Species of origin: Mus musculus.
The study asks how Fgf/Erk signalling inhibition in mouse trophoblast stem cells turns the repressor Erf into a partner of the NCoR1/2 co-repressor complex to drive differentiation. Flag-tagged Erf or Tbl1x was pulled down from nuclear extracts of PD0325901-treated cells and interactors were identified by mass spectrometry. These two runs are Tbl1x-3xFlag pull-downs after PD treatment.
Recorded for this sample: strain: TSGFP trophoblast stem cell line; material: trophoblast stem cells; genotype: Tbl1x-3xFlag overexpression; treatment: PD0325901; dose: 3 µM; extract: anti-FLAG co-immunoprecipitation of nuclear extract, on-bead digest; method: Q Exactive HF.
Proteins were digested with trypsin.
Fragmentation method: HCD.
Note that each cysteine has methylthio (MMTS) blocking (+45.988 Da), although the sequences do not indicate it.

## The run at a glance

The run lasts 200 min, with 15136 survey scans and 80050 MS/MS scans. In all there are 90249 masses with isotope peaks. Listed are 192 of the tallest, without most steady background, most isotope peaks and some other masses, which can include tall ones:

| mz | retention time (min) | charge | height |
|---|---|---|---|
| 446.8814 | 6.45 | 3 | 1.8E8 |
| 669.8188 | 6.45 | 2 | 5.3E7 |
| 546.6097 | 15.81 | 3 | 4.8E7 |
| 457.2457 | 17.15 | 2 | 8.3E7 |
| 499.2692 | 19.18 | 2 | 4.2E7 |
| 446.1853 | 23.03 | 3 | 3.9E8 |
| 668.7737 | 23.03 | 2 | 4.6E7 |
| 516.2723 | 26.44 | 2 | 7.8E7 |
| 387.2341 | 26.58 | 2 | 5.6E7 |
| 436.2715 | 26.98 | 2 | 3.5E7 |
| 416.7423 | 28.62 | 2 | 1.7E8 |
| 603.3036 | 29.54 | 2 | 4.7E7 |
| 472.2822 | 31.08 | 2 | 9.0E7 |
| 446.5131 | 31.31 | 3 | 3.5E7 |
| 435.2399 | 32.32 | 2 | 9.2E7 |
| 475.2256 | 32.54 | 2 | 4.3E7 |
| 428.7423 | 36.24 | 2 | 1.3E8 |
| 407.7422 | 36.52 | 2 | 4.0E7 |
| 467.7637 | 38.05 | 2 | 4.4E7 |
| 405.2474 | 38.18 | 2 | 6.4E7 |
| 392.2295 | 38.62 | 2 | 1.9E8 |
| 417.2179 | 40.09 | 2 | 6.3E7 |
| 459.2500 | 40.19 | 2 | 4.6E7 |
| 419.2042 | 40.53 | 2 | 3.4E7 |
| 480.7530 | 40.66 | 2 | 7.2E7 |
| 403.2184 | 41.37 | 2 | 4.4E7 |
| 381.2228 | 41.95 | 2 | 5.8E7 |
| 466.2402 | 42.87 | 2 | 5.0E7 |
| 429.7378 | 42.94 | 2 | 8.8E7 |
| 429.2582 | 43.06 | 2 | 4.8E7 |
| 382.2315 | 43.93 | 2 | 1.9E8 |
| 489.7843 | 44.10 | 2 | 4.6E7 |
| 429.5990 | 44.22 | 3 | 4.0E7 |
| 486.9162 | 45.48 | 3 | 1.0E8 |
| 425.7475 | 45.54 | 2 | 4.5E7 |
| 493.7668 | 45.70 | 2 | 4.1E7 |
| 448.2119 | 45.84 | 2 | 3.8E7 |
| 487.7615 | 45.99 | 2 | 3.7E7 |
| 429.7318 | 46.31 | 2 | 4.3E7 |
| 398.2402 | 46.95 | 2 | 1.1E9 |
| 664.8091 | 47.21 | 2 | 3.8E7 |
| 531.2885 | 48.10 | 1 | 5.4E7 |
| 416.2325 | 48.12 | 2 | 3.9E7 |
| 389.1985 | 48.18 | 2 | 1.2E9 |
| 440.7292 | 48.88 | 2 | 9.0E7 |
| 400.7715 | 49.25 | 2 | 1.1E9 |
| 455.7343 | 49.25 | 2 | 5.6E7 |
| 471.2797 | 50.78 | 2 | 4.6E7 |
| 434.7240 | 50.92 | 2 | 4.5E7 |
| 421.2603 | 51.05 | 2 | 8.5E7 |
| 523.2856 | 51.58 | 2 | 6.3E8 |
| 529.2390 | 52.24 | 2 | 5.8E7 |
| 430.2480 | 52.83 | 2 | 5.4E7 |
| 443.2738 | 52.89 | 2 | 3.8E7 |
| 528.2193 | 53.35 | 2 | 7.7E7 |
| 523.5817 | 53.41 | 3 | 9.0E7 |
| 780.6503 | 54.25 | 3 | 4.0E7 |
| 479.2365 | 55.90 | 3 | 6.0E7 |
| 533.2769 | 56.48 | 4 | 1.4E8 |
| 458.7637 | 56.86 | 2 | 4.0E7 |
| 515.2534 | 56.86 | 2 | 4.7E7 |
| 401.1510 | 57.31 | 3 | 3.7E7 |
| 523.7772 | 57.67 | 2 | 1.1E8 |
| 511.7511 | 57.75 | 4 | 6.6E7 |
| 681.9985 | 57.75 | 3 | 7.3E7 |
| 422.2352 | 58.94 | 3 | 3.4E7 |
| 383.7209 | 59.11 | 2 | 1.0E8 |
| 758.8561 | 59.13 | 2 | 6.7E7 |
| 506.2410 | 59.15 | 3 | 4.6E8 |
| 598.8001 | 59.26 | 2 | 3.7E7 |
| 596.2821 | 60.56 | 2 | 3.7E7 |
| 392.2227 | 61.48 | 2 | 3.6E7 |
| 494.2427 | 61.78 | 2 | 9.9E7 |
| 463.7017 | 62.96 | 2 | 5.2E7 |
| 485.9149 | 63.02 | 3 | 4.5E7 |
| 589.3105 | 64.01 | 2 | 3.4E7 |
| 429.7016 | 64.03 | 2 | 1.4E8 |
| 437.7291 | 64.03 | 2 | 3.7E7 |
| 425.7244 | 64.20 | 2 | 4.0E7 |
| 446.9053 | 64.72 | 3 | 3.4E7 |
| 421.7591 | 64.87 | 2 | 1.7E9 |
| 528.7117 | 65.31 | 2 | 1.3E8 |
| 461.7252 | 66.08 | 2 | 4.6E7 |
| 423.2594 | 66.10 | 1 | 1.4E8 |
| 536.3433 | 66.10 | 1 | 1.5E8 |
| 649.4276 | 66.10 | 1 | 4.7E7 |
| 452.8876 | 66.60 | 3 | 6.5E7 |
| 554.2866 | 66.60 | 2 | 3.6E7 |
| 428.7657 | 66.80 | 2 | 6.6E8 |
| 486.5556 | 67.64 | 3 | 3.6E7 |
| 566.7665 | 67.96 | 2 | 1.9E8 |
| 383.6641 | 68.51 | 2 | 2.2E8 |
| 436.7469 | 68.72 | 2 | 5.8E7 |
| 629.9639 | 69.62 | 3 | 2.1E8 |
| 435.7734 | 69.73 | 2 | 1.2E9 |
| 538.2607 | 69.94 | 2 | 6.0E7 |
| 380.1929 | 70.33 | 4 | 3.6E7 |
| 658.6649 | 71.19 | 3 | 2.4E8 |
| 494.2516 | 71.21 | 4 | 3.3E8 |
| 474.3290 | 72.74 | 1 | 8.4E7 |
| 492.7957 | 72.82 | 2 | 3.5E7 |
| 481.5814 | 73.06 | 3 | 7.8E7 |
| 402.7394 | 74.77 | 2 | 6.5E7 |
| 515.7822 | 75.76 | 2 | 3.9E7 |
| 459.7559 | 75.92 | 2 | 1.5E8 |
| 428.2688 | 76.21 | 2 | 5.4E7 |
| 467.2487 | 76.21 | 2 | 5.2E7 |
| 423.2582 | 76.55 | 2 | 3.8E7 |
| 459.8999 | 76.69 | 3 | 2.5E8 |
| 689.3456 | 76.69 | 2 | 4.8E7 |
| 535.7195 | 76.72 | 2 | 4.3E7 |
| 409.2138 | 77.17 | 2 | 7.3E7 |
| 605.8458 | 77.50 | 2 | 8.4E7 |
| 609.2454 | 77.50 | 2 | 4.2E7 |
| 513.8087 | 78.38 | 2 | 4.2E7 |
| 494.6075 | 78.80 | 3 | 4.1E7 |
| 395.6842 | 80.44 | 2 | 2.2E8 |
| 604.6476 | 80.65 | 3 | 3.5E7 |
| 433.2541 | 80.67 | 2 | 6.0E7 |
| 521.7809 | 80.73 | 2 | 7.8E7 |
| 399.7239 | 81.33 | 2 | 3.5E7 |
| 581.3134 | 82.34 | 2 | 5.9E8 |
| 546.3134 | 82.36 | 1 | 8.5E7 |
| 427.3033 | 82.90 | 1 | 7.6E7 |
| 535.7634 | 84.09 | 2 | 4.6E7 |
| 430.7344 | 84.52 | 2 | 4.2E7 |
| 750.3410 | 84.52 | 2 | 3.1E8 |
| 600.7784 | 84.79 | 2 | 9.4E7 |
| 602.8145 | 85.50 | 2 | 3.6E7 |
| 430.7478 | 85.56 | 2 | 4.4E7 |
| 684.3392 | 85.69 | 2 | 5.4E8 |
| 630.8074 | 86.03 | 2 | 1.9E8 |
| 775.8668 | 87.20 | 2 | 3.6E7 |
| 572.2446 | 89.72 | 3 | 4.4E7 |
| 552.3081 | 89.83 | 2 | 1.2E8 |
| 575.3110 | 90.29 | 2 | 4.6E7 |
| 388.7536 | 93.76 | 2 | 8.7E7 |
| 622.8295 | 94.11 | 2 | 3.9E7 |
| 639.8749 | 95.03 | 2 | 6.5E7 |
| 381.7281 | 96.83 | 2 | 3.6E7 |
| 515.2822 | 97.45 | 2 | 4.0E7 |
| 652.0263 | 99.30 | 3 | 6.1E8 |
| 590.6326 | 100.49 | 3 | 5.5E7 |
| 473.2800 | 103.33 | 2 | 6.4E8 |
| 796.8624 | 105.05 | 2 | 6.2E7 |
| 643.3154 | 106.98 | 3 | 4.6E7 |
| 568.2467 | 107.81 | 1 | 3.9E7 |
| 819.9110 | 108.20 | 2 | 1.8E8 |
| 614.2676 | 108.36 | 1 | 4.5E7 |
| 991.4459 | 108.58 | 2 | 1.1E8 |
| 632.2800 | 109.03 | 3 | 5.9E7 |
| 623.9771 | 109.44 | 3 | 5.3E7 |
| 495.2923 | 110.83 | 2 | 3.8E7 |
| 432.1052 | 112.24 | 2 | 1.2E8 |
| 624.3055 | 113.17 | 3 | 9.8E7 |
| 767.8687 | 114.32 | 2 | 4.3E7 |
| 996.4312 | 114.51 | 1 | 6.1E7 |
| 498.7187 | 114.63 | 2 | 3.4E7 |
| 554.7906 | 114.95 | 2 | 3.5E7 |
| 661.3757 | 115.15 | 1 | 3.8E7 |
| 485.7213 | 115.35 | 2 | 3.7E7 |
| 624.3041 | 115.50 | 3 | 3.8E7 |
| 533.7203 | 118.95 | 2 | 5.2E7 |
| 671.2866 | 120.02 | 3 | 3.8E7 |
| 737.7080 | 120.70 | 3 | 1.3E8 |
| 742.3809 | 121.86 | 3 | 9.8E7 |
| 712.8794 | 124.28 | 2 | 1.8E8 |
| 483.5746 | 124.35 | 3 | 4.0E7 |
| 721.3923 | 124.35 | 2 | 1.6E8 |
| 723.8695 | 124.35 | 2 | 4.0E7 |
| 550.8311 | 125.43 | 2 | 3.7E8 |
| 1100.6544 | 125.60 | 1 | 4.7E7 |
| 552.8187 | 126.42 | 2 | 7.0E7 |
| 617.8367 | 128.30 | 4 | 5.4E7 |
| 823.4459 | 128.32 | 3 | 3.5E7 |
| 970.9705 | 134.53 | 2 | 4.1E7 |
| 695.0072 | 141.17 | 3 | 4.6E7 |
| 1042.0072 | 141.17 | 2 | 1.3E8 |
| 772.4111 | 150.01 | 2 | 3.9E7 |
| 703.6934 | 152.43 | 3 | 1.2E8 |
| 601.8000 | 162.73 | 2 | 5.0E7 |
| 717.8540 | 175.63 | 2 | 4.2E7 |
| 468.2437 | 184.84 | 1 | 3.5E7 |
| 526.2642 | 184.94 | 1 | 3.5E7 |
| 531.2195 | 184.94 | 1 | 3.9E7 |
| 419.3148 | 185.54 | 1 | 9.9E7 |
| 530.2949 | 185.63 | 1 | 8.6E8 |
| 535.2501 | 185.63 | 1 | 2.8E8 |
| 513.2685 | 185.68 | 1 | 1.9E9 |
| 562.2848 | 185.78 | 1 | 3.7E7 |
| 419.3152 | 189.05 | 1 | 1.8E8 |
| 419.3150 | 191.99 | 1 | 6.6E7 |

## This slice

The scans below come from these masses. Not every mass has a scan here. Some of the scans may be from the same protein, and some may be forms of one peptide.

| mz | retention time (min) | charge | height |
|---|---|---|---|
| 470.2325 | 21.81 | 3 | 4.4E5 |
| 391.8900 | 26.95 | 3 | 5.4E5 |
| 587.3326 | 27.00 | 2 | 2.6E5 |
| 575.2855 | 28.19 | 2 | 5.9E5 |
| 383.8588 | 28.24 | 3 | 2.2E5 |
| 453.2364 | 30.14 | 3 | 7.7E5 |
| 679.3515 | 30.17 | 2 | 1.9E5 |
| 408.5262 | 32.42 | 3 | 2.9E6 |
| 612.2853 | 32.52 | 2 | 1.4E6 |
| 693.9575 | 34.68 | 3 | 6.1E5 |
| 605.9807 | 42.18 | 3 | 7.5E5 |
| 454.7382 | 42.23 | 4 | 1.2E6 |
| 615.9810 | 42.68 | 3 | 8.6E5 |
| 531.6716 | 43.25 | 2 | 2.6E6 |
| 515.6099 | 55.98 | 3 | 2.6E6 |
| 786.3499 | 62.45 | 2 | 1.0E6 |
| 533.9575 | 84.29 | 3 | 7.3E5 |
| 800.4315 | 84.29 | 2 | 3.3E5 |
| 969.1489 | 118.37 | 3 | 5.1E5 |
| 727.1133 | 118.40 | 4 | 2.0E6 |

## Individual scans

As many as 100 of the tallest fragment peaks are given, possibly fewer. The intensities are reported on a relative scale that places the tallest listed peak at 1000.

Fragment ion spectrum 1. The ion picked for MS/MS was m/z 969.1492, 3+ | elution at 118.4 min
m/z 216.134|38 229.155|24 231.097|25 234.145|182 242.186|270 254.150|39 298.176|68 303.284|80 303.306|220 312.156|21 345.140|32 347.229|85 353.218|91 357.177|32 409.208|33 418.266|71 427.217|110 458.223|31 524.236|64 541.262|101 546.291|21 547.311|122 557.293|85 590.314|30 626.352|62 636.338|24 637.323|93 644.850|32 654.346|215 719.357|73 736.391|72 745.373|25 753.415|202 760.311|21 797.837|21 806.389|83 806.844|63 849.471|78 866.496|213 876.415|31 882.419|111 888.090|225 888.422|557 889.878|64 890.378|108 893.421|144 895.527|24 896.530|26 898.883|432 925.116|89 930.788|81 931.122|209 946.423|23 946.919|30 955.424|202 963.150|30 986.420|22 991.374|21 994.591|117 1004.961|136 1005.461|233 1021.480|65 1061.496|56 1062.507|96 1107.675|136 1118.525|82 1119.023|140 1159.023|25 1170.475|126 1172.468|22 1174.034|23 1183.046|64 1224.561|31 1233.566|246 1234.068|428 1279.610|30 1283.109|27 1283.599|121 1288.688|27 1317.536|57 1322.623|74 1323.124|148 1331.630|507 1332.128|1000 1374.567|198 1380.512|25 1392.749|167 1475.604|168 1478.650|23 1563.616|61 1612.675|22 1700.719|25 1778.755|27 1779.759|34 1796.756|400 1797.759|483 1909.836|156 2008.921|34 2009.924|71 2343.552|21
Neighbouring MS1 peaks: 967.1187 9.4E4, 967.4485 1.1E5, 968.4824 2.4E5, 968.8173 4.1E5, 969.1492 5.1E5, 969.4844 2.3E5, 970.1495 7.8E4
Peak labels: 234.145: y2+; 347.229: y3+; 418.266: y4+; 547.311: y5+; 719.357: y7+; 806.389: y8+; 893.421: y9+; 1021.480: y10+; 1170.475: y11+; 1317.536: y12+; 1374.567: y13+; 1475.604: y14+; 1612.675: y15+; 806.844: y15++; 1796.756: y17+; 898.883: y17++; 1909.836: y18+; 955.424: y18++; 2008.921: y19+; 1004.961: y19++; 1061.496: y20++; 1118.525: y21++; 1183.046: y22++; 1233.566: y23++; 1283.109: y24++; 1331.630: y25++; 888.090: y25+++; 930.788: y26+++; 242.186: b2+; 895.527: b8+; 994.591: b9+; 1107.675: b10+; 216.134: y2-H2O+; 797.837: y15-H2O++; 1778.755: y17-H2O+; 889.878: y17-H2O++; 890.378: y17-NH3++; 946.423: y18-H2O++; 946.919: y18-NH3++; 1174.034: y22-H2O++; 1224.561: y23-H2O++; 1322.623: y25-H2O++; 1323.124: y25-NH3++; 231.097: internal TE; 298.176: internal PVT; 345.140: internal TEN; 357.177: internal ENL; 427.217: internal PVTE; 458.223: internal TENL; 541.262: internal PVTEN; 654.346: internal PVTENL; 888.422: y25+++ isotope; 896.530: b8+ isotope; 931.122: y26+++ isotope; 1005.461: y19++ isotope; 1119.023: y21++ isotope; 1234.068: y23++ isotope; 1332.128: y25++ isotope; 1779.759: y17-H2O+ isotope; 1797.759: y17+ isotope; 2009.924: y19+ isotope
Putative IDs:
  IKPVTENLVLPSHTGFCQSSGDEALSK isolated at M+2 (almost certain)

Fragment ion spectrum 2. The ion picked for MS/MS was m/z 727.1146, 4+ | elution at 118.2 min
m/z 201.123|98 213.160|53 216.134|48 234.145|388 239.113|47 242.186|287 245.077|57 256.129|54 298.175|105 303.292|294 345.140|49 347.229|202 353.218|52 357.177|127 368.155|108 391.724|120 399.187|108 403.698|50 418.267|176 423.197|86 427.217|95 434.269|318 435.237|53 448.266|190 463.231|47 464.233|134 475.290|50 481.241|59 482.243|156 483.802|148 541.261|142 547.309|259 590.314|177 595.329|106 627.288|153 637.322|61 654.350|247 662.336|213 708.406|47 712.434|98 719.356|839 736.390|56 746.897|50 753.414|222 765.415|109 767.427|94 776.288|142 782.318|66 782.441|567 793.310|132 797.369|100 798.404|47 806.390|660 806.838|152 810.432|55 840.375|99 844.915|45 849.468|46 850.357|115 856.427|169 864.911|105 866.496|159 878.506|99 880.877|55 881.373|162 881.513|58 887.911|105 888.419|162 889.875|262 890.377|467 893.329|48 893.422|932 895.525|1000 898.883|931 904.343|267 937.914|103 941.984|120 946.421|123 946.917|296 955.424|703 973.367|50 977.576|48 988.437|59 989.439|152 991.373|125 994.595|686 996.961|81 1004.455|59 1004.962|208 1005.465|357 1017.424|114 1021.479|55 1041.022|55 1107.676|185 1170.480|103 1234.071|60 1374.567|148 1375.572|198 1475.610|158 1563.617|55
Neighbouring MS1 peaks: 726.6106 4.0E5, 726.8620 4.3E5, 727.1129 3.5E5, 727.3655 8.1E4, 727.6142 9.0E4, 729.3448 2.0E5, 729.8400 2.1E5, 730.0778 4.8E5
Peak labels: 234.145: y2+; 347.229: y3+; 418.267: y4+; 547.309: y5+; 662.336: y6+; 719.356: y7+; 806.390: y8+; 403.698: y8++; 893.422: y9+; 1021.479: y10+; 1170.480: y11+; 1374.567: y13+; 1475.610: y14+; 806.838: y15++; 850.357: y16++; 898.883: y17++; 955.424: y18++; 1004.962: y19++; 242.186: b2+; 782.441: b7+; 391.724: b7++; 895.525: b8+; 448.266: b8++; 994.595: b9+; 1107.676: b10+; 941.984: b17++; 216.134: y2-H2O+; 201.123: y4-NH3++; 1004.455: y10-NH3+; 889.875: y17-H2O++; 890.377: y17-NH3++; 946.421: y18-H2O++; 946.917: y18-NH3++; 765.415: b7-NH3+; 878.506: b8-NH3+; 977.576: b9-NH3+; 1041.022: b19-NH3++; 213.160: internal LV; 239.113: internal HT; 245.077: internal DE; 298.175: internal PVT; 345.140: internal TEN; 357.177: internal ENL; 423.197: internal PSHT; 427.217: internal PVTE; 435.237: internal LPSH; 541.261: internal PVTEN; 627.288: internal PSHTGF; 654.350: internal PVTENL; 1005.465: y19++ isotope; 1375.572: y13+ isotope
Putative IDs:
  IKPVTENLVLPSHTGFCQSSGDEALSK isolated at M+2 (almost certain)

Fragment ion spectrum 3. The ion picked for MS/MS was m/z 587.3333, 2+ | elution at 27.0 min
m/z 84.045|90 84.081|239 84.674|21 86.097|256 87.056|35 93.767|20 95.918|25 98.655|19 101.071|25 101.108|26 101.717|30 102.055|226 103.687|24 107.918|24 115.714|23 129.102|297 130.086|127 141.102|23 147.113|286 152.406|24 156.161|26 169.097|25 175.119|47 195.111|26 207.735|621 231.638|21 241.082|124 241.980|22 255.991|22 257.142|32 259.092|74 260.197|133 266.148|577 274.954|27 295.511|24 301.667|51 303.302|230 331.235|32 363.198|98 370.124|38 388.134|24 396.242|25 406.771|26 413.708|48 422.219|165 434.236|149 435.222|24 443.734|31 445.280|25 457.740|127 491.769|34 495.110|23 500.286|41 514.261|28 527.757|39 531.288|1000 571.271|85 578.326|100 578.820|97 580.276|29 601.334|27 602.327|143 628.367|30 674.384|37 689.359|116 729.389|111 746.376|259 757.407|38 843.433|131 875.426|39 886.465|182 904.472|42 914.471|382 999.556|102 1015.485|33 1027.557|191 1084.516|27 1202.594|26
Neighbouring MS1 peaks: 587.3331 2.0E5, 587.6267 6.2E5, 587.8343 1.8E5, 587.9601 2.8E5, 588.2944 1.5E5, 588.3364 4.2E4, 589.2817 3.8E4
Peak labels: 147.113: y1+; 260.197: y2+; 331.235: y3+; 445.280: y4+; 674.384: y6+; 904.472: y8+; 500.286: b4+; 601.334: b5+; 729.389: b6+; 843.433: b7+; 422.219: b7++; 914.471: b8+; 457.740: b8++; 1027.557: b9+; 129.102: y1-H2O+; 130.086: y1-NH3+; 886.465: y8-H2O+; 443.734: y8-H2O++; 413.708: b7-NH3++; 999.556: a9+; 578.326: precursor-H2O++; 578.820: precursor-NH3++; 84.045: imm. E-H2O; 84.081: imm. K-NH3; 86.097: imm. L/I; 87.056: imm. N; 101.071: imm. Q; 101.108: imm. K; 102.055: imm. E
Putative IDs:
  LRTETQNALK (almost certain)
Likely also present: KKLEEEEEGSAPATSR (3+, m/z 587.63): 175.119: y1+; 363.198: y3+; 434.236: y4+; 531.288: y5+; 602.327: y6+; 628.367: b5+; 689.359: y7+; 746.376: y8+; 757.407: b6+; 875.426: y9+

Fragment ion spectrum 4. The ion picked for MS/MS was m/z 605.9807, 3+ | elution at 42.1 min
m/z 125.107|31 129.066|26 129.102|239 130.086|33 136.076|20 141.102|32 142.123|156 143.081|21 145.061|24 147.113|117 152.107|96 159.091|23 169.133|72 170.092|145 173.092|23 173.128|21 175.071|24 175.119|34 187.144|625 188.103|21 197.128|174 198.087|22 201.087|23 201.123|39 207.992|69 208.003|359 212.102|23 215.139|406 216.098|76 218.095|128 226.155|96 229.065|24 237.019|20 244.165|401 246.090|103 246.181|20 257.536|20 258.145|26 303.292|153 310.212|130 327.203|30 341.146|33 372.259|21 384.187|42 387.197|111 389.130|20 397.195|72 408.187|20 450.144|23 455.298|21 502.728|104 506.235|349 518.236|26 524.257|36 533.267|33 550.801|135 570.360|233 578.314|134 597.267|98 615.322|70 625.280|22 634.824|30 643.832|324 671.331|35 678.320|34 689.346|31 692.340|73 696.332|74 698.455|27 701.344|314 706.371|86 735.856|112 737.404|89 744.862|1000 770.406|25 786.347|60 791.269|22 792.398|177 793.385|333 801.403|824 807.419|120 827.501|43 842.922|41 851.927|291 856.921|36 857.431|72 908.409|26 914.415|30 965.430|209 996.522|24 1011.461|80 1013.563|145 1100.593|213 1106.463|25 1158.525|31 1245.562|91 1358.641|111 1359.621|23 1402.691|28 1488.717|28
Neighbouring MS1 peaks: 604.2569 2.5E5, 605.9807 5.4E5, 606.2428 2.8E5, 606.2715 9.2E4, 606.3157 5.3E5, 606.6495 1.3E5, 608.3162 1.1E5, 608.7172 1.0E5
Peak labels: 147.113: y1+; 244.165: y2+; 372.259: y3+; 570.360: y5+; 698.455: y6+; 827.501: y7+; 1013.563: y9+; 1100.593: y10+; 550.801: y10++; 615.322: y11++; 643.832: y12++; 701.344: y13++; 1488.717: y14+; 744.862: y14++; 801.403: y15++; 851.927: y16++; 215.139: b2+; 129.102: y1-H2O+; 130.086: y1-NH3+; 226.155: y2-H2O+; 455.298: y4-H2O+; 634.824: y12-H2O++; 692.340: y13-H2O++; 735.856: y14-H2O++; 792.398: y15-H2O++; 842.922: y16-H2O++; 197.128: b2-H2O+; 310.212: b3-H2O+; 187.144: a2+; 145.061: internal SG; 173.128: internal LS-CO; 201.123: internal LS; 258.145: internal EK; 327.203: internal KPT; 389.130: internal SDGE
Putative IDs:
  LTLSDGESGEEKPTKPK (almost certain)

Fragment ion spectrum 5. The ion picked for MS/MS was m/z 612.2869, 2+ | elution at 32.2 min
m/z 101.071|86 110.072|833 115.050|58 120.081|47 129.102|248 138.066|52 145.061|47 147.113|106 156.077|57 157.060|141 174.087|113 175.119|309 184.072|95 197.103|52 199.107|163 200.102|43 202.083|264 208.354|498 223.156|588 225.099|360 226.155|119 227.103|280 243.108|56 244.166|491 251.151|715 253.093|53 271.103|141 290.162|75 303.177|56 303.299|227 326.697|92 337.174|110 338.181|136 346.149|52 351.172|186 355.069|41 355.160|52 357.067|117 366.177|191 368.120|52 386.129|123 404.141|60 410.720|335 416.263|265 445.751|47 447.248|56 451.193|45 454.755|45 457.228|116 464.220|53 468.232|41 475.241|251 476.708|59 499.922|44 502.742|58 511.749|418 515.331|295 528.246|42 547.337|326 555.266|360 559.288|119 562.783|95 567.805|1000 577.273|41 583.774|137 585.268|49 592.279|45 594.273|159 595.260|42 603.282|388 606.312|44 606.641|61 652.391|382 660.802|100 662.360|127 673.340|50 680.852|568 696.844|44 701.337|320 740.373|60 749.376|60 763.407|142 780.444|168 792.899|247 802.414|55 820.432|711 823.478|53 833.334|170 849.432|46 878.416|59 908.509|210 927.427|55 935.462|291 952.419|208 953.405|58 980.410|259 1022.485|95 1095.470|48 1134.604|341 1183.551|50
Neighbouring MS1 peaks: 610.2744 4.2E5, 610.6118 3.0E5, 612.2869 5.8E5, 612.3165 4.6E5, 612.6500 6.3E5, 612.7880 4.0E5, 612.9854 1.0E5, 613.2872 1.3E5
Peak labels: 147.113: y1+; 244.166: y2+; 547.337: y4+; 662.360: y5+; 763.407: y6+; 820.432: y7+; 410.720: y7++; 935.462: y8+; 468.232: y8++; 1022.485: y9+; 511.749: y9++; 555.266: y10++; 583.774: y11++; 115.050: b2+; 202.083: b3+; 404.141: b5+; 833.334: b9+; 980.410: b10+; 129.102: y1-H2O+; 226.155: y2-H2O+; 802.414: y7-H2O+; 502.742: y9-H2O++; 184.072: b3-H2O+; 271.103: b4-H2O+; 386.129: b5-H2O+; 174.087: a3+; 952.419: a10+; 603.282: precursor-H2O++; 120.081: imm. F
Putative IDs:
  GGSSDGTDRFPK (almost certain)
Likely also present: HLSHPEPEQQHVIQR (3+, m/z 612.32): 175.119: y1+; 251.151: b2+; 303.177: y2+; 338.181: b3+; 416.263: y3+; 475.241: b4+; 515.331: y4+; 652.391: y5+; 701.337: b6+; 780.444: y6+; 908.509: y7+; 927.427: b8+; 1134.604: y9+; 1183.551: b10+

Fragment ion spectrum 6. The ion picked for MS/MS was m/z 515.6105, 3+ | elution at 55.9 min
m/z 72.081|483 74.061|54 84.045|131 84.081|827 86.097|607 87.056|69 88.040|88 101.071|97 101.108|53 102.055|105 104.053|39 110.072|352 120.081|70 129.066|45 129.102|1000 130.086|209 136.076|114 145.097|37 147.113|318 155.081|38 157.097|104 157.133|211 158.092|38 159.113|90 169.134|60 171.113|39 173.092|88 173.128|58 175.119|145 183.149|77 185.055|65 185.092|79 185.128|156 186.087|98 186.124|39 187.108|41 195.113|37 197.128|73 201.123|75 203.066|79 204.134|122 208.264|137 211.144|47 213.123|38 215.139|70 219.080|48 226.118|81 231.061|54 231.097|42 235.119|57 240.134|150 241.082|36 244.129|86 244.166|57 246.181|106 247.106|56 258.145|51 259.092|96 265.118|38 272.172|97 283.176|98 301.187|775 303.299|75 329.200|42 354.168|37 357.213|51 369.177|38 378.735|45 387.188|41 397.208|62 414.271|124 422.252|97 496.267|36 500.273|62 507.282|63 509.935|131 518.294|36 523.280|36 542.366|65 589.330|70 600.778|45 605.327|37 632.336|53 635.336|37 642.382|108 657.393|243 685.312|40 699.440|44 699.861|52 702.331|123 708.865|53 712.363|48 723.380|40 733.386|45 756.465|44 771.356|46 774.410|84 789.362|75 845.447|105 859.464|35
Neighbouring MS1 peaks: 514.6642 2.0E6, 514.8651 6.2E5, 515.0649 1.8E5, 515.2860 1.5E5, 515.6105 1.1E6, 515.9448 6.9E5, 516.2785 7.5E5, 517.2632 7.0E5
Peak labels: 147.113: y1+; 74.061: y1++; 204.134: y2+; 301.187: y3+; 414.271: y4+; 542.366: y5+; 657.393: y6+; 329.200: y6++; 756.465: y7+; 378.735: y7++; 422.252: y8++; 523.280: y10++; 708.865: y13++; 258.145: b2+; 387.188: b3+; 500.273: b4+; 702.331: b6+; 789.362: b7+; 699.861: b13++; 129.102: y1-H2O+; 130.086: y1-NH3+; 186.124: y2-H2O+; 187.108: y2-NH3+; 283.176: y3-H2O+; 635.336: y12-H2O++; 240.134: b2-H2O+; 369.177: b3-H2O+; 185.092: b3-H2O++; 771.356: b7-H2O+; 101.108: a1+; 509.935: precursor-NH3+++; 357.213: internal DKL; 72.081: imm. V; 84.045: imm. E-H2O; 84.081: imm. K-NH3; 86.097: imm. L/I; 88.040: imm. D; 102.055: imm. E
Putative IDs:
  KEELSDSVDKLPGK (almost certain)

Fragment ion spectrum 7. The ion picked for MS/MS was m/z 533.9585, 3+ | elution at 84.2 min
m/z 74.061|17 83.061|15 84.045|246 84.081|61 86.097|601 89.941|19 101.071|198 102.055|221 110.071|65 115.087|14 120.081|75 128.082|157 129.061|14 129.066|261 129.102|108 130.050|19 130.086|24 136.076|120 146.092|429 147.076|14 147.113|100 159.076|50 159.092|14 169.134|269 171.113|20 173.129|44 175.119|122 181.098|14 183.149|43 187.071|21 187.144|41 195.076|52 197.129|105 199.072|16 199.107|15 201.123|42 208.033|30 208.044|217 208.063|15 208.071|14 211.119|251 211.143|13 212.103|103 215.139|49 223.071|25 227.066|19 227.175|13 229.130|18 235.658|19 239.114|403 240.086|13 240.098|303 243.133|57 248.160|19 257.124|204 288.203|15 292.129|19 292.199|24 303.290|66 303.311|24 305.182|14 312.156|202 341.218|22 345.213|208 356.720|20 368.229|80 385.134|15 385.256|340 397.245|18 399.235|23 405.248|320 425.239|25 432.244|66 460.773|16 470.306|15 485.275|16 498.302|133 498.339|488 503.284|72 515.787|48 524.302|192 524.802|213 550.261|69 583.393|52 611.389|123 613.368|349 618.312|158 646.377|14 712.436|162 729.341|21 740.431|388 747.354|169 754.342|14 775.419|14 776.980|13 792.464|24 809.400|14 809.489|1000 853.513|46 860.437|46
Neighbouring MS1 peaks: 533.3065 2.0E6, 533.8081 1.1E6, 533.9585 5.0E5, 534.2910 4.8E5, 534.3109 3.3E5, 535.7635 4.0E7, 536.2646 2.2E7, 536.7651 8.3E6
Peak labels: 147.113: y1+; 74.061: y1++; 248.160: y2+; 345.213: y3+; 432.244: y4+; 503.284: y5+; 618.312: y6+; 747.354: y7+; 860.437: y8+; 399.235: b3+; 498.302: b4+; 611.389: b5+; 740.431: b6+; 853.513: b7+; 129.102: y1-H2O+; 130.086: y1-NH3+; 485.275: y5-H2O+; 729.341: y7-H2O+; 470.306: a4+; 583.393: a5+; 84.045: imm. E-H2O; 84.081: imm. K-NH3; 86.097: imm. L/I; 102.055: imm. E
Putative IDs:
  LREVIEIEDASPTK (almost certain)
Likely also present: QQPVDIPLR (2+, m/z 533.31): 175.119: y1+; 257.124: b2+; 288.203: y2+; 385.256: y3+; 498.339: y4+; 613.368: y5+; 712.436: y6+; 809.489: y7+

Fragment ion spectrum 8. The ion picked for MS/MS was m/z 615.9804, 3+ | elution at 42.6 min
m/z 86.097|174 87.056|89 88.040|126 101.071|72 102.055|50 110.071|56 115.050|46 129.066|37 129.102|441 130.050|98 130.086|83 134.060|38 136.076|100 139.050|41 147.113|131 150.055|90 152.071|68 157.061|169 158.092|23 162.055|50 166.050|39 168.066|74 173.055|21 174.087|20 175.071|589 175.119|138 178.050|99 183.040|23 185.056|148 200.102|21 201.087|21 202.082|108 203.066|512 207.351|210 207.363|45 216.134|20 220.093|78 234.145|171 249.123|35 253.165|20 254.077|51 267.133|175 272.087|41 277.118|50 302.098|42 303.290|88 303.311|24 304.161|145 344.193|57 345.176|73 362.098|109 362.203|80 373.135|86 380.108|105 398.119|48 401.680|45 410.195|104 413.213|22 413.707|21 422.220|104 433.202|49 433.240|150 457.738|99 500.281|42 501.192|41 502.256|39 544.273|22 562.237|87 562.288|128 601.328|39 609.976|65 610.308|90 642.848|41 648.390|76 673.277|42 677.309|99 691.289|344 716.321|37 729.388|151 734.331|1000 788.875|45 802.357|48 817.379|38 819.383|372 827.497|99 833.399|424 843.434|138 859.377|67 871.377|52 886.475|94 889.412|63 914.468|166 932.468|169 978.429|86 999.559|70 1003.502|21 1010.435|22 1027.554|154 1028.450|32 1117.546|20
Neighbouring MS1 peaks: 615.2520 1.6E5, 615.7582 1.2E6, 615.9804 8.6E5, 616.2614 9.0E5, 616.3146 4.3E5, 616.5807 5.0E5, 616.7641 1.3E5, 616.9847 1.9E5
Relative to scan 3, this peptide measures about 672.27 Da heavier. Recurring here: that scan's b4+, b5+, b6+, b7+, b7++, b8+, b8++ and b9+. Shifted by that mass: that scan's y1+ to 819.383 (y6+ here), y2+ to 932.468 (y7+ here), y3+ to 1003.502 (y8+ here), y4+ to 1117.546 (y9+ here).
Peak labels: 175.119: y1+; 304.161: y2+; 433.202: y3+; 691.289: y5+; 819.383: y6+; 410.195: y6++; 932.468: y7+; 1003.502: y8+; 502.256: y8++; 1117.546: y9+; 788.875: y13++; 500.281: b4+; 601.328: b5+; 729.388: b6+; 843.434: b7+; 422.220: b7++; 914.468: b8+; 457.738: b8++; 1027.554: b9+; 642.848: b11++; 158.092: y1-NH3+; 673.277: y5-H2O+; 802.357: y6-NH3+; 401.680: y6-NH3++; 253.165: b2-NH3+; 413.213: b7-H2O++; 413.707: b7-NH3++; 886.475: a8+; 999.559: a9+; 609.976: precursor-H2O+++; 610.308: precursor-NH3+++; 86.097: imm. L/I; 87.056: imm. N; 101.071: imm. Q; 102.055: imm. E
Putative IDs:
  LRTETQNALKEEEER (almost certain)

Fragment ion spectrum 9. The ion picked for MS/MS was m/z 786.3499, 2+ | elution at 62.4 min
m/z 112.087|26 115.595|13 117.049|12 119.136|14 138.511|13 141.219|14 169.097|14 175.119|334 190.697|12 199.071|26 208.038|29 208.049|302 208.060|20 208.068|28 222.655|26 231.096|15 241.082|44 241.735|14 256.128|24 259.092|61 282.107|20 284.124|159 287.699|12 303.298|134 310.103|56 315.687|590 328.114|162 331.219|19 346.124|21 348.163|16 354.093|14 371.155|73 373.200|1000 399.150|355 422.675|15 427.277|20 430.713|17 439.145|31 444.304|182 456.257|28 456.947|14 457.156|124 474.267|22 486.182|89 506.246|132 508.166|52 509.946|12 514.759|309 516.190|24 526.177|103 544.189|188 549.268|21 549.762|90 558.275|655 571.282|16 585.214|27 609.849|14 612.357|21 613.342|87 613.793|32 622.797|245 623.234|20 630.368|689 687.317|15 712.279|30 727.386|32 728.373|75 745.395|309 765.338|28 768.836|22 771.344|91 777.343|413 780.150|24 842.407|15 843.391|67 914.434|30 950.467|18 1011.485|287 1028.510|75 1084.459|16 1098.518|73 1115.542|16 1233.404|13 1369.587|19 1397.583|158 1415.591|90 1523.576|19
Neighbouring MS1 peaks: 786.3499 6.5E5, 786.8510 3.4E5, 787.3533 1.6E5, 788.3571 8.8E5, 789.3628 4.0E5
Peak labels: 175.119: y1+; 331.219: y2+; 444.304: y3+; 630.368: y5+; 745.395: y6+; 430.713: y7++; 1028.510: y9+; 514.759: y9++; 1115.542: y10+; 558.275: y10++; 622.797: y11++; 687.317: y12++; 199.071: b2+; 328.114: b3+; 457.156: b4+; 544.189: b5+; 712.279: b7+; 1397.583: b13+; 427.277: y3-NH3+; 612.357: y5-H2O+; 613.342: y5-NH3+; 727.386: y6-H2O+; 728.373: y6-NH3+; 842.407: y7-H2O+; 843.391: y7-NH3+; 914.434: y8-NH3+; 1011.485: y9-NH3+; 506.246: y9-NH3++; 1098.518: y10-NH3+; 549.268: y10-H2O++; 549.762: y10-NH3++; 613.793: y11-H2O++; 310.103: b3-H2O+; 439.145: b4-H2O+; 526.177: b5-H2O+; 623.234: b6-H2O+; 516.190: a5+; 1369.587: a13+; 777.343: precursor-H2O++; 169.097: internal PA; 231.096: internal EE-CO; 241.082: internal EE-H2O; 256.128: internal SPA; 259.092: internal EE; 284.124: internal PAD; 346.124: internal SEE; 371.155: internal SPAD; 399.150: internal PADD; 456.257: internal GELR; 585.214: internal PADDGE; 112.087: imm. R-NH3
Putative IDs:
  (pyro)-QSEESPADDGELRR (almost certain)

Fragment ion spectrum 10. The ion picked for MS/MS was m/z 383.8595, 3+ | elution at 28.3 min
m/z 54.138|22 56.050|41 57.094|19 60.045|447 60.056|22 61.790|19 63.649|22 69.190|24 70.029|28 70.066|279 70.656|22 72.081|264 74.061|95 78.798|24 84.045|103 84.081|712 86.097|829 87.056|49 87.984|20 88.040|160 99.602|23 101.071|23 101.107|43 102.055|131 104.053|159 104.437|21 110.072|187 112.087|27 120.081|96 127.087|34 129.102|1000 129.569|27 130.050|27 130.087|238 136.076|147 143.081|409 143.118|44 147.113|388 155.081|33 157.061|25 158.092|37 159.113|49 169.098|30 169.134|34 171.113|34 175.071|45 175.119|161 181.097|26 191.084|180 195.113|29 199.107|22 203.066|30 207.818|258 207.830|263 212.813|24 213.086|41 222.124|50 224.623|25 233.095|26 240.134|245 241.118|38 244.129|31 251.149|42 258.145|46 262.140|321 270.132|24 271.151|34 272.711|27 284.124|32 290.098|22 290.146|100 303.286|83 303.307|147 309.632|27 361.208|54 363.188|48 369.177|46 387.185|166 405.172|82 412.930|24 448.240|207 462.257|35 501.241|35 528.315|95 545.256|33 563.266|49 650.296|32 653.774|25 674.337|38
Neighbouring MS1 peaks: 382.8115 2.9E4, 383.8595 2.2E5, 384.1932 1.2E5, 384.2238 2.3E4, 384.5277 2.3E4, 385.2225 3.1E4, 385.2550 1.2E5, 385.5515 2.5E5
Against scan 6, this peptide measures about 395.25 Da lighter. Shared peaks include scan 6's b2+, b3+, y1+ and y1++. Moved by the same mass, divided by the ion's charge: scan 6's y6+ to 262.140 (y2+ here), y7+ to 361.208 (y3+ here), y8++ to 224.623 (y4++ here).
Peak labels: 147.113: y1+; 74.061: y1++; 262.140: y2+; 361.208: y3+; 448.240: y4+; 224.623: y4++; 563.266: y5+; 650.296: y6+; 258.145: b2+; 387.185: b3+; 129.102: y1-H2O+; 130.087: y1-NH3+; 244.129: y2-H2O+; 545.256: y5-H2O+; 240.134: b2-H2O+; 241.118: b2-NH3+; 369.177: b3-H2O+; 101.107: a1+; 290.098: internal SDS; 60.045: imm. S; 72.081: imm. V; 84.045: imm. E-H2O; 84.081: imm. K-NH3; 86.097: imm. L/I; 88.040: imm. D; 102.055: imm. E
Putative IDs:
  KEELSDSVDK (almost certain)

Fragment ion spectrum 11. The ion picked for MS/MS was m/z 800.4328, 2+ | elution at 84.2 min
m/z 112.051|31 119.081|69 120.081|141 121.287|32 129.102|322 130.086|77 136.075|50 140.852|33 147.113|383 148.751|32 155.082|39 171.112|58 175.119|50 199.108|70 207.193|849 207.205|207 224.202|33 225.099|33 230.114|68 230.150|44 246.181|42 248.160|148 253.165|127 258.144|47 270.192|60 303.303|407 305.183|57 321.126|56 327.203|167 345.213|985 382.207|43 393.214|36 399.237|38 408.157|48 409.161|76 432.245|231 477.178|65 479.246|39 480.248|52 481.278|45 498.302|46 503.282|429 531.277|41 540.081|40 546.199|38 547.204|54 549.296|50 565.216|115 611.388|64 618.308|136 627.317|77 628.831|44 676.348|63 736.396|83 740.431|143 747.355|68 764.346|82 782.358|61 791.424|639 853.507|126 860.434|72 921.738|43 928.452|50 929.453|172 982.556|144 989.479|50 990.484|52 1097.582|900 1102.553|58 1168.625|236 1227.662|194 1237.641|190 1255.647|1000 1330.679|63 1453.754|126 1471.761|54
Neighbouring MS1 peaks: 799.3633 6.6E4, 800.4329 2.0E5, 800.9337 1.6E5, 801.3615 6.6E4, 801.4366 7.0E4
The same neutral mass as scan 7, at another charge and at about the same time. Shared peaks include that scan's y1+, y2+, y3+, y4+, y5+, y6+, y7+ and y8+.
Peak labels: 147.113: y1+; 248.160: y2+; 345.213: y3+; 432.245: y4+; 503.282: y5+; 618.308: y6+; 747.355: y7+; 860.434: y8+; 989.479: y9+; 1102.553: y10+; 1330.679: y12+; 270.192: b2+; 399.237: b3+; 498.302: b4+; 611.388: b5+; 740.431: b6+; 853.507: b7+; 982.556: b8+; 1097.582: b9+; 549.296: b9++; 1168.625: b10+; 1255.647: b11+; 1453.754: b13+; 129.102: y1-H2O+; 130.086: y1-NH3+; 230.150: y2-H2O+; 327.203: y3-H2O+; 253.165: b2-NH3+; 382.207: b3-NH3+; 481.278: b4-NH3+; 1237.641: b11-H2O+; 1227.662: a11+; 791.424: precursor-H2O++; 171.112: internal PT-CO; 199.108: internal PT; 990.484: y9+ isotope
Putative IDs:
  LREVIEIEDASPTK (almost certain)

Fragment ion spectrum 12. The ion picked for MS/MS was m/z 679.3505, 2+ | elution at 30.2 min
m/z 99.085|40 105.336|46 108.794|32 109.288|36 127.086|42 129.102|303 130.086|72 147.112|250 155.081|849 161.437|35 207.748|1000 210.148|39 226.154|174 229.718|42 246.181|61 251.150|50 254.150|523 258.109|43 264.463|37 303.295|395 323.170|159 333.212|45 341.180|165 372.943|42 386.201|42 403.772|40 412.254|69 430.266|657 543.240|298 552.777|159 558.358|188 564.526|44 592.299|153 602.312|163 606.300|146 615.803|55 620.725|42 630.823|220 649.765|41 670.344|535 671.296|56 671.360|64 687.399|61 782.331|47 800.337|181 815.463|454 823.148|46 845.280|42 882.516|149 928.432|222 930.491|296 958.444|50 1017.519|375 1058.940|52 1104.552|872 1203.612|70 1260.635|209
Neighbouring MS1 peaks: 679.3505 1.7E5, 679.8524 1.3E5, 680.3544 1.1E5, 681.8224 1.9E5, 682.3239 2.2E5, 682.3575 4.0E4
Peak labels: 147.112: y1+; 246.181: y2+; 333.212: y3+; 430.266: y4+; 558.358: y5+; 687.399: y6+; 815.463: y8+; 930.491: y9+; 1017.519: y10+; 1104.552: y11+; 552.777: y11++; 1203.612: y12+; 602.312: y12++; 1260.635: y13+; 630.823: y13++; 155.081: b2+; 254.150: b3+; 341.180: b4+; 543.240: b6+; 671.296: b8+; 800.337: b9+; 928.432: b10+; 606.300: b13++; 129.102: y1-H2O+; 130.086: y1-NH3+; 412.254: y4-H2O+; 323.170: b4-H2O+; 782.331: b9-H2O+; 127.086: a2+; 226.154: a3+; 670.344: precursor-H2O++; 258.109: internal GAE; 386.201: internal GAEK
Putative IDs:
  PGVSSDGAEKPSVK (almost certain)

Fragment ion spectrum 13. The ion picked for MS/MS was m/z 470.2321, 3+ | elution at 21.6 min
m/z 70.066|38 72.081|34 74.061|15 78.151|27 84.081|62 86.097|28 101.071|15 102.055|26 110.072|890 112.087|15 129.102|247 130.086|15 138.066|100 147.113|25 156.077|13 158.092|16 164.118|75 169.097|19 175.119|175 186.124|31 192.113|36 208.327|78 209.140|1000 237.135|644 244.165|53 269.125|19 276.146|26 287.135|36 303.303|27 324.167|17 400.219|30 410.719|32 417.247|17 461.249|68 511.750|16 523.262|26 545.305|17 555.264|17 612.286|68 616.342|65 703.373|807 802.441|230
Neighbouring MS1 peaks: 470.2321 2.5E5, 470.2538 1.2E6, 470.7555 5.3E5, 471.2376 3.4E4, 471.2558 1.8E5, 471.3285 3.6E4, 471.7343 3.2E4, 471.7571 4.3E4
Compared with scan 5, this peptide measures about 185.12 Da heavier. The peaks in common include scan 5's y1+, y2+, y7++, y9++ and y10++.
Peak labels: 147.113: y1+; 74.061: y1++; 244.165: y2+; 410.719: y7++; 511.750: y9++; 555.264: y10++; 612.286: y12++; 186.124: b2+; 129.102: y1-H2O+; 130.086: y1-NH3+; 169.097: b2-NH3+; 70.066: imm. P; 84.081: imm. K-NH3; 112.087: imm. R-NH3
Putative IDs:
  GKGGSSDGTDRFPK (highly likely)

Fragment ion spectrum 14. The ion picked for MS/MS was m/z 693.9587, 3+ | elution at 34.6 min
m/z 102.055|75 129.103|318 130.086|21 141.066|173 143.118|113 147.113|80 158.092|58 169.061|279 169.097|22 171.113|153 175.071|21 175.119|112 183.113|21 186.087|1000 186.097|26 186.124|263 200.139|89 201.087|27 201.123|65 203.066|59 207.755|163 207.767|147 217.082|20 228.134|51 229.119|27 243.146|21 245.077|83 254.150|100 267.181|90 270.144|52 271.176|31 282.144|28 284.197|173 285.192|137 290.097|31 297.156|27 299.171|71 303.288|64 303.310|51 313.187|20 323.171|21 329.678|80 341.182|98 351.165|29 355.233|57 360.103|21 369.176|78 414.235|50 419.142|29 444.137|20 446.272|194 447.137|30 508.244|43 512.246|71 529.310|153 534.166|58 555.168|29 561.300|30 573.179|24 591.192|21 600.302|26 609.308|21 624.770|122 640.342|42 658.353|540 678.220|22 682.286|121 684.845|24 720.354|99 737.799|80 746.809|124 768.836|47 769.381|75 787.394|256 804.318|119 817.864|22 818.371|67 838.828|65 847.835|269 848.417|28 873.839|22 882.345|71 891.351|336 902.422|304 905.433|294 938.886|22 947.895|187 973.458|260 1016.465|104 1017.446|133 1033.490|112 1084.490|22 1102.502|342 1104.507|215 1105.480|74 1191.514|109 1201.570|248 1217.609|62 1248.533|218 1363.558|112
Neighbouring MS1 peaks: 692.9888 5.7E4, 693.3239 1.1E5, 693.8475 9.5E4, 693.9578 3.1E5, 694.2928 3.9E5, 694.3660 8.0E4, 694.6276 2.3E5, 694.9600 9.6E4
Peak labels: 147.113: y1+; 446.272: y5+; 561.300: y6+; 658.353: y7+; 329.678: y7++; 787.394: y8+; 902.422: y9+; 1017.446: y10+; 1191.514: y12+; 1248.533: y13+; 624.770: y13++; 1363.558: y14+; 682.286: y14++; 746.809: y15++; 804.318: y16++; 847.835: y17++; 891.351: y18++; 947.895: y19++; 186.087: b2+; 299.171: b3+; 129.103: y1-H2O+; 130.086: y1-NH3+; 640.342: y7-H2O+; 769.381: y8-H2O+; 737.799: y15-H2O++; 838.828: y17-H2O++; 882.345: y18-H2O++; 938.886: y19-H2O++; 169.061: b2-NH3+; 282.144: b3-NH3+; 369.176: b4-NH3+; 158.092: a2+; 271.176: a3+; 175.071: internal SS; 183.113: internal LS-H2O; 186.124: internal GK; 200.139: internal NL-CO; 201.123: internal LS; 203.066: internal SD; 217.082: internal DE-CO; 228.134: internal NL; 243.146: internal GGK; 245.077: internal DE; 290.097: internal SSD; 360.103: internal DED; 419.142: internal SSDE; 447.137: internal SDED; 512.246: internal PDGGGK; 102.055: imm. E
Putative IDs:
  ANLSSDEDGSSDDEPDGGGKK (almost certain)

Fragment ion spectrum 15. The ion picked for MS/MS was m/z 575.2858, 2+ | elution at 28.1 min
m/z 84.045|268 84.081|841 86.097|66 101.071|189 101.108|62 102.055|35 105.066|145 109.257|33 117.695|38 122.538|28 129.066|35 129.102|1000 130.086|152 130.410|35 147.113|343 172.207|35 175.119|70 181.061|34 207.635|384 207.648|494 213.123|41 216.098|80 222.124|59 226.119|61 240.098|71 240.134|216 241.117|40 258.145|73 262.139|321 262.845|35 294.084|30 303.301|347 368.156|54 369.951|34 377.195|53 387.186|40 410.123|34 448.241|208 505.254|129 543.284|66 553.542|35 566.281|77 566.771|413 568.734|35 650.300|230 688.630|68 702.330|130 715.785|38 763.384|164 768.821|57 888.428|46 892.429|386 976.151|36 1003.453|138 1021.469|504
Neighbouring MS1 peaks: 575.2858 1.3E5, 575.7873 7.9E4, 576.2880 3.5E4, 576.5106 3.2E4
The same neutral mass as scan 10, at another charge and at about the same time. The peaks in common include that scan's b2+, b3+, y1+, y2+, y4+ and y6+.
Peak labels: 147.113: y1+; 262.139: y2+; 448.241: y4+; 650.300: y6+; 763.384: y7+; 892.429: y8+; 1021.469: y9+; 258.145: b2+; 387.186: b3+; 702.330: b6+; 888.428: b8+; 1003.453: b9+; 129.102: y1-H2O+; 130.086: y1-NH3+; 240.134: b2-H2O+; 241.117: b2-NH3+; 101.108: a1+; 566.281: precursor-H2O++; 566.771: precursor-NH3++; 84.045: imm. E-H2O; 84.081: imm. K-NH3; 86.097: imm. L/I; 102.055: imm. E
Putative IDs:
  KEELSDSVDK (almost certain)

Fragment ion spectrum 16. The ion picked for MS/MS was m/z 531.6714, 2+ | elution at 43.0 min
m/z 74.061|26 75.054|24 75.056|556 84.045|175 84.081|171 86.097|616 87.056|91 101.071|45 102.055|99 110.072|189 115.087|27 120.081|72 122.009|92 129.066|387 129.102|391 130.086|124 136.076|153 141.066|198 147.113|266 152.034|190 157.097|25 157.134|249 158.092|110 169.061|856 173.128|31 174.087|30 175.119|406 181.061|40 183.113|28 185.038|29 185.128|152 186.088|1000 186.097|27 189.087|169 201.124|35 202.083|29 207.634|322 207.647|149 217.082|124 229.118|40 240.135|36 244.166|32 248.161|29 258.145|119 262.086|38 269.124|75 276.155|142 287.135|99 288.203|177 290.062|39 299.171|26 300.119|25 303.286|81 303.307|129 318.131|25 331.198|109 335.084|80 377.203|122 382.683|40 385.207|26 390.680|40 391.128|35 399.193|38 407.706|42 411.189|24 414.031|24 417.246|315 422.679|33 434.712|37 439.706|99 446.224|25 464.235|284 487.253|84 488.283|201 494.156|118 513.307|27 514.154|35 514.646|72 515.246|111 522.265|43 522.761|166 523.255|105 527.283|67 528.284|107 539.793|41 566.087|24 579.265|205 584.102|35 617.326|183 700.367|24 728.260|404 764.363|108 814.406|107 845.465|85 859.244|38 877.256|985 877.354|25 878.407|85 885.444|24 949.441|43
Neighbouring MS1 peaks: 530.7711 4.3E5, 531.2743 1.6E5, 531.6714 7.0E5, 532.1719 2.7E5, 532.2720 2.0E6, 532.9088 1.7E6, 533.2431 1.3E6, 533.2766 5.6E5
Peak labels: 147.113: y1+; 276.155: y2+; 377.203: y3+; 464.235: y4+; 579.265: y5+; 728.260: y6+; 877.256: y7+; 186.088: b2+; 335.084: b3+; 129.102: y1-H2O+; 130.086: y1-NH3+; 258.145: y2-H2O+; 446.224: y4-H2O+; 859.244: y7-H2O+; 494.156: y8-H2O++; 169.061: b2-NH3+; 158.092: a2+; 300.119: internal STE-H2O; 318.131: internal STE; 414.031: internal CCD; 74.061: imm. T; 84.045: imm. E-H2O; 84.081: imm. K-NH3; 101.071: imm. Q; 102.055: imm. E
Putative IDs:
  GQCCDSTEK (almost certain)

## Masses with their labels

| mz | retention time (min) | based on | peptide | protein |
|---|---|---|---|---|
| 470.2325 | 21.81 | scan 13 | GKGGSSDGTDRFPK | Atrx |
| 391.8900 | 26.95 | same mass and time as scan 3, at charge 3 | LRTETQNALK | Atrx |
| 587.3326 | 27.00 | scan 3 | LRTETQNALK | Atrx |
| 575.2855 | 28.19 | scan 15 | KEELSDSVDK | Atrx |
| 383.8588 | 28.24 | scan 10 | KEELSDSVDK | Atrx |
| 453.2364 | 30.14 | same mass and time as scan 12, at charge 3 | PGVSSDGAEKPSVK | Atrx |
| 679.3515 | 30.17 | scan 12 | PGVSSDGAEKPSVK | Atrx |
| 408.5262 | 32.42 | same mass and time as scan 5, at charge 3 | GGSSDGTDRFPK | Atrx |
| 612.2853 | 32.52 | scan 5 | GGSSDGTDRFPK | Atrx |
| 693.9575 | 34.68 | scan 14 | ANLSSDEDGSSDDEPDGGGKK | Atrx |
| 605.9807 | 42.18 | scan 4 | LTLSDGESGEEKPTKPK | Atrx |
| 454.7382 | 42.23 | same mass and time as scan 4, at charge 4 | LTLSDGESGEEKPTKPK | Atrx |
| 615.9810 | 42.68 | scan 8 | LRTETQNALKEEEER | Atrx |
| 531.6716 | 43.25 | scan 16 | GQCCDSTEK | Atrx |
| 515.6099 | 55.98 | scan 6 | KEELSDSVDKLPGK | Atrx |
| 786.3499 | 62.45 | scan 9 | (pyro)-QSEESPADDGELRR | Atrx |
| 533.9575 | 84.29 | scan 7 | LREVIEIEDASPTK | Atrx |
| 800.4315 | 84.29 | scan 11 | LREVIEIEDASPTK | Atrx |
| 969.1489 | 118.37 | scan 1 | IKPVTENLVLPSHTGFCQSSGDEALSK isolated at M+2 | Atrx |
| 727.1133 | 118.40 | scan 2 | IKPVTENLVLPSHTGFCQSSGDEALSK isolated at M+2 | Atrx |

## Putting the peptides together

- Scans 1, 2, 3, 4, 5, 6, 7, 8, 9, 10, 11, 12, 13, 14, 15 and 16: 13 peptides of Transcriptional regulator ATRX (Atrx, Q61687). These scans cover residues 893-906, 936-949, 1037-1050, 1098-1106, 1205-1231, 1261-1281, 1286-1299, 1332-1348, 1474-1488 and 1502-1515 of its 2476 residues.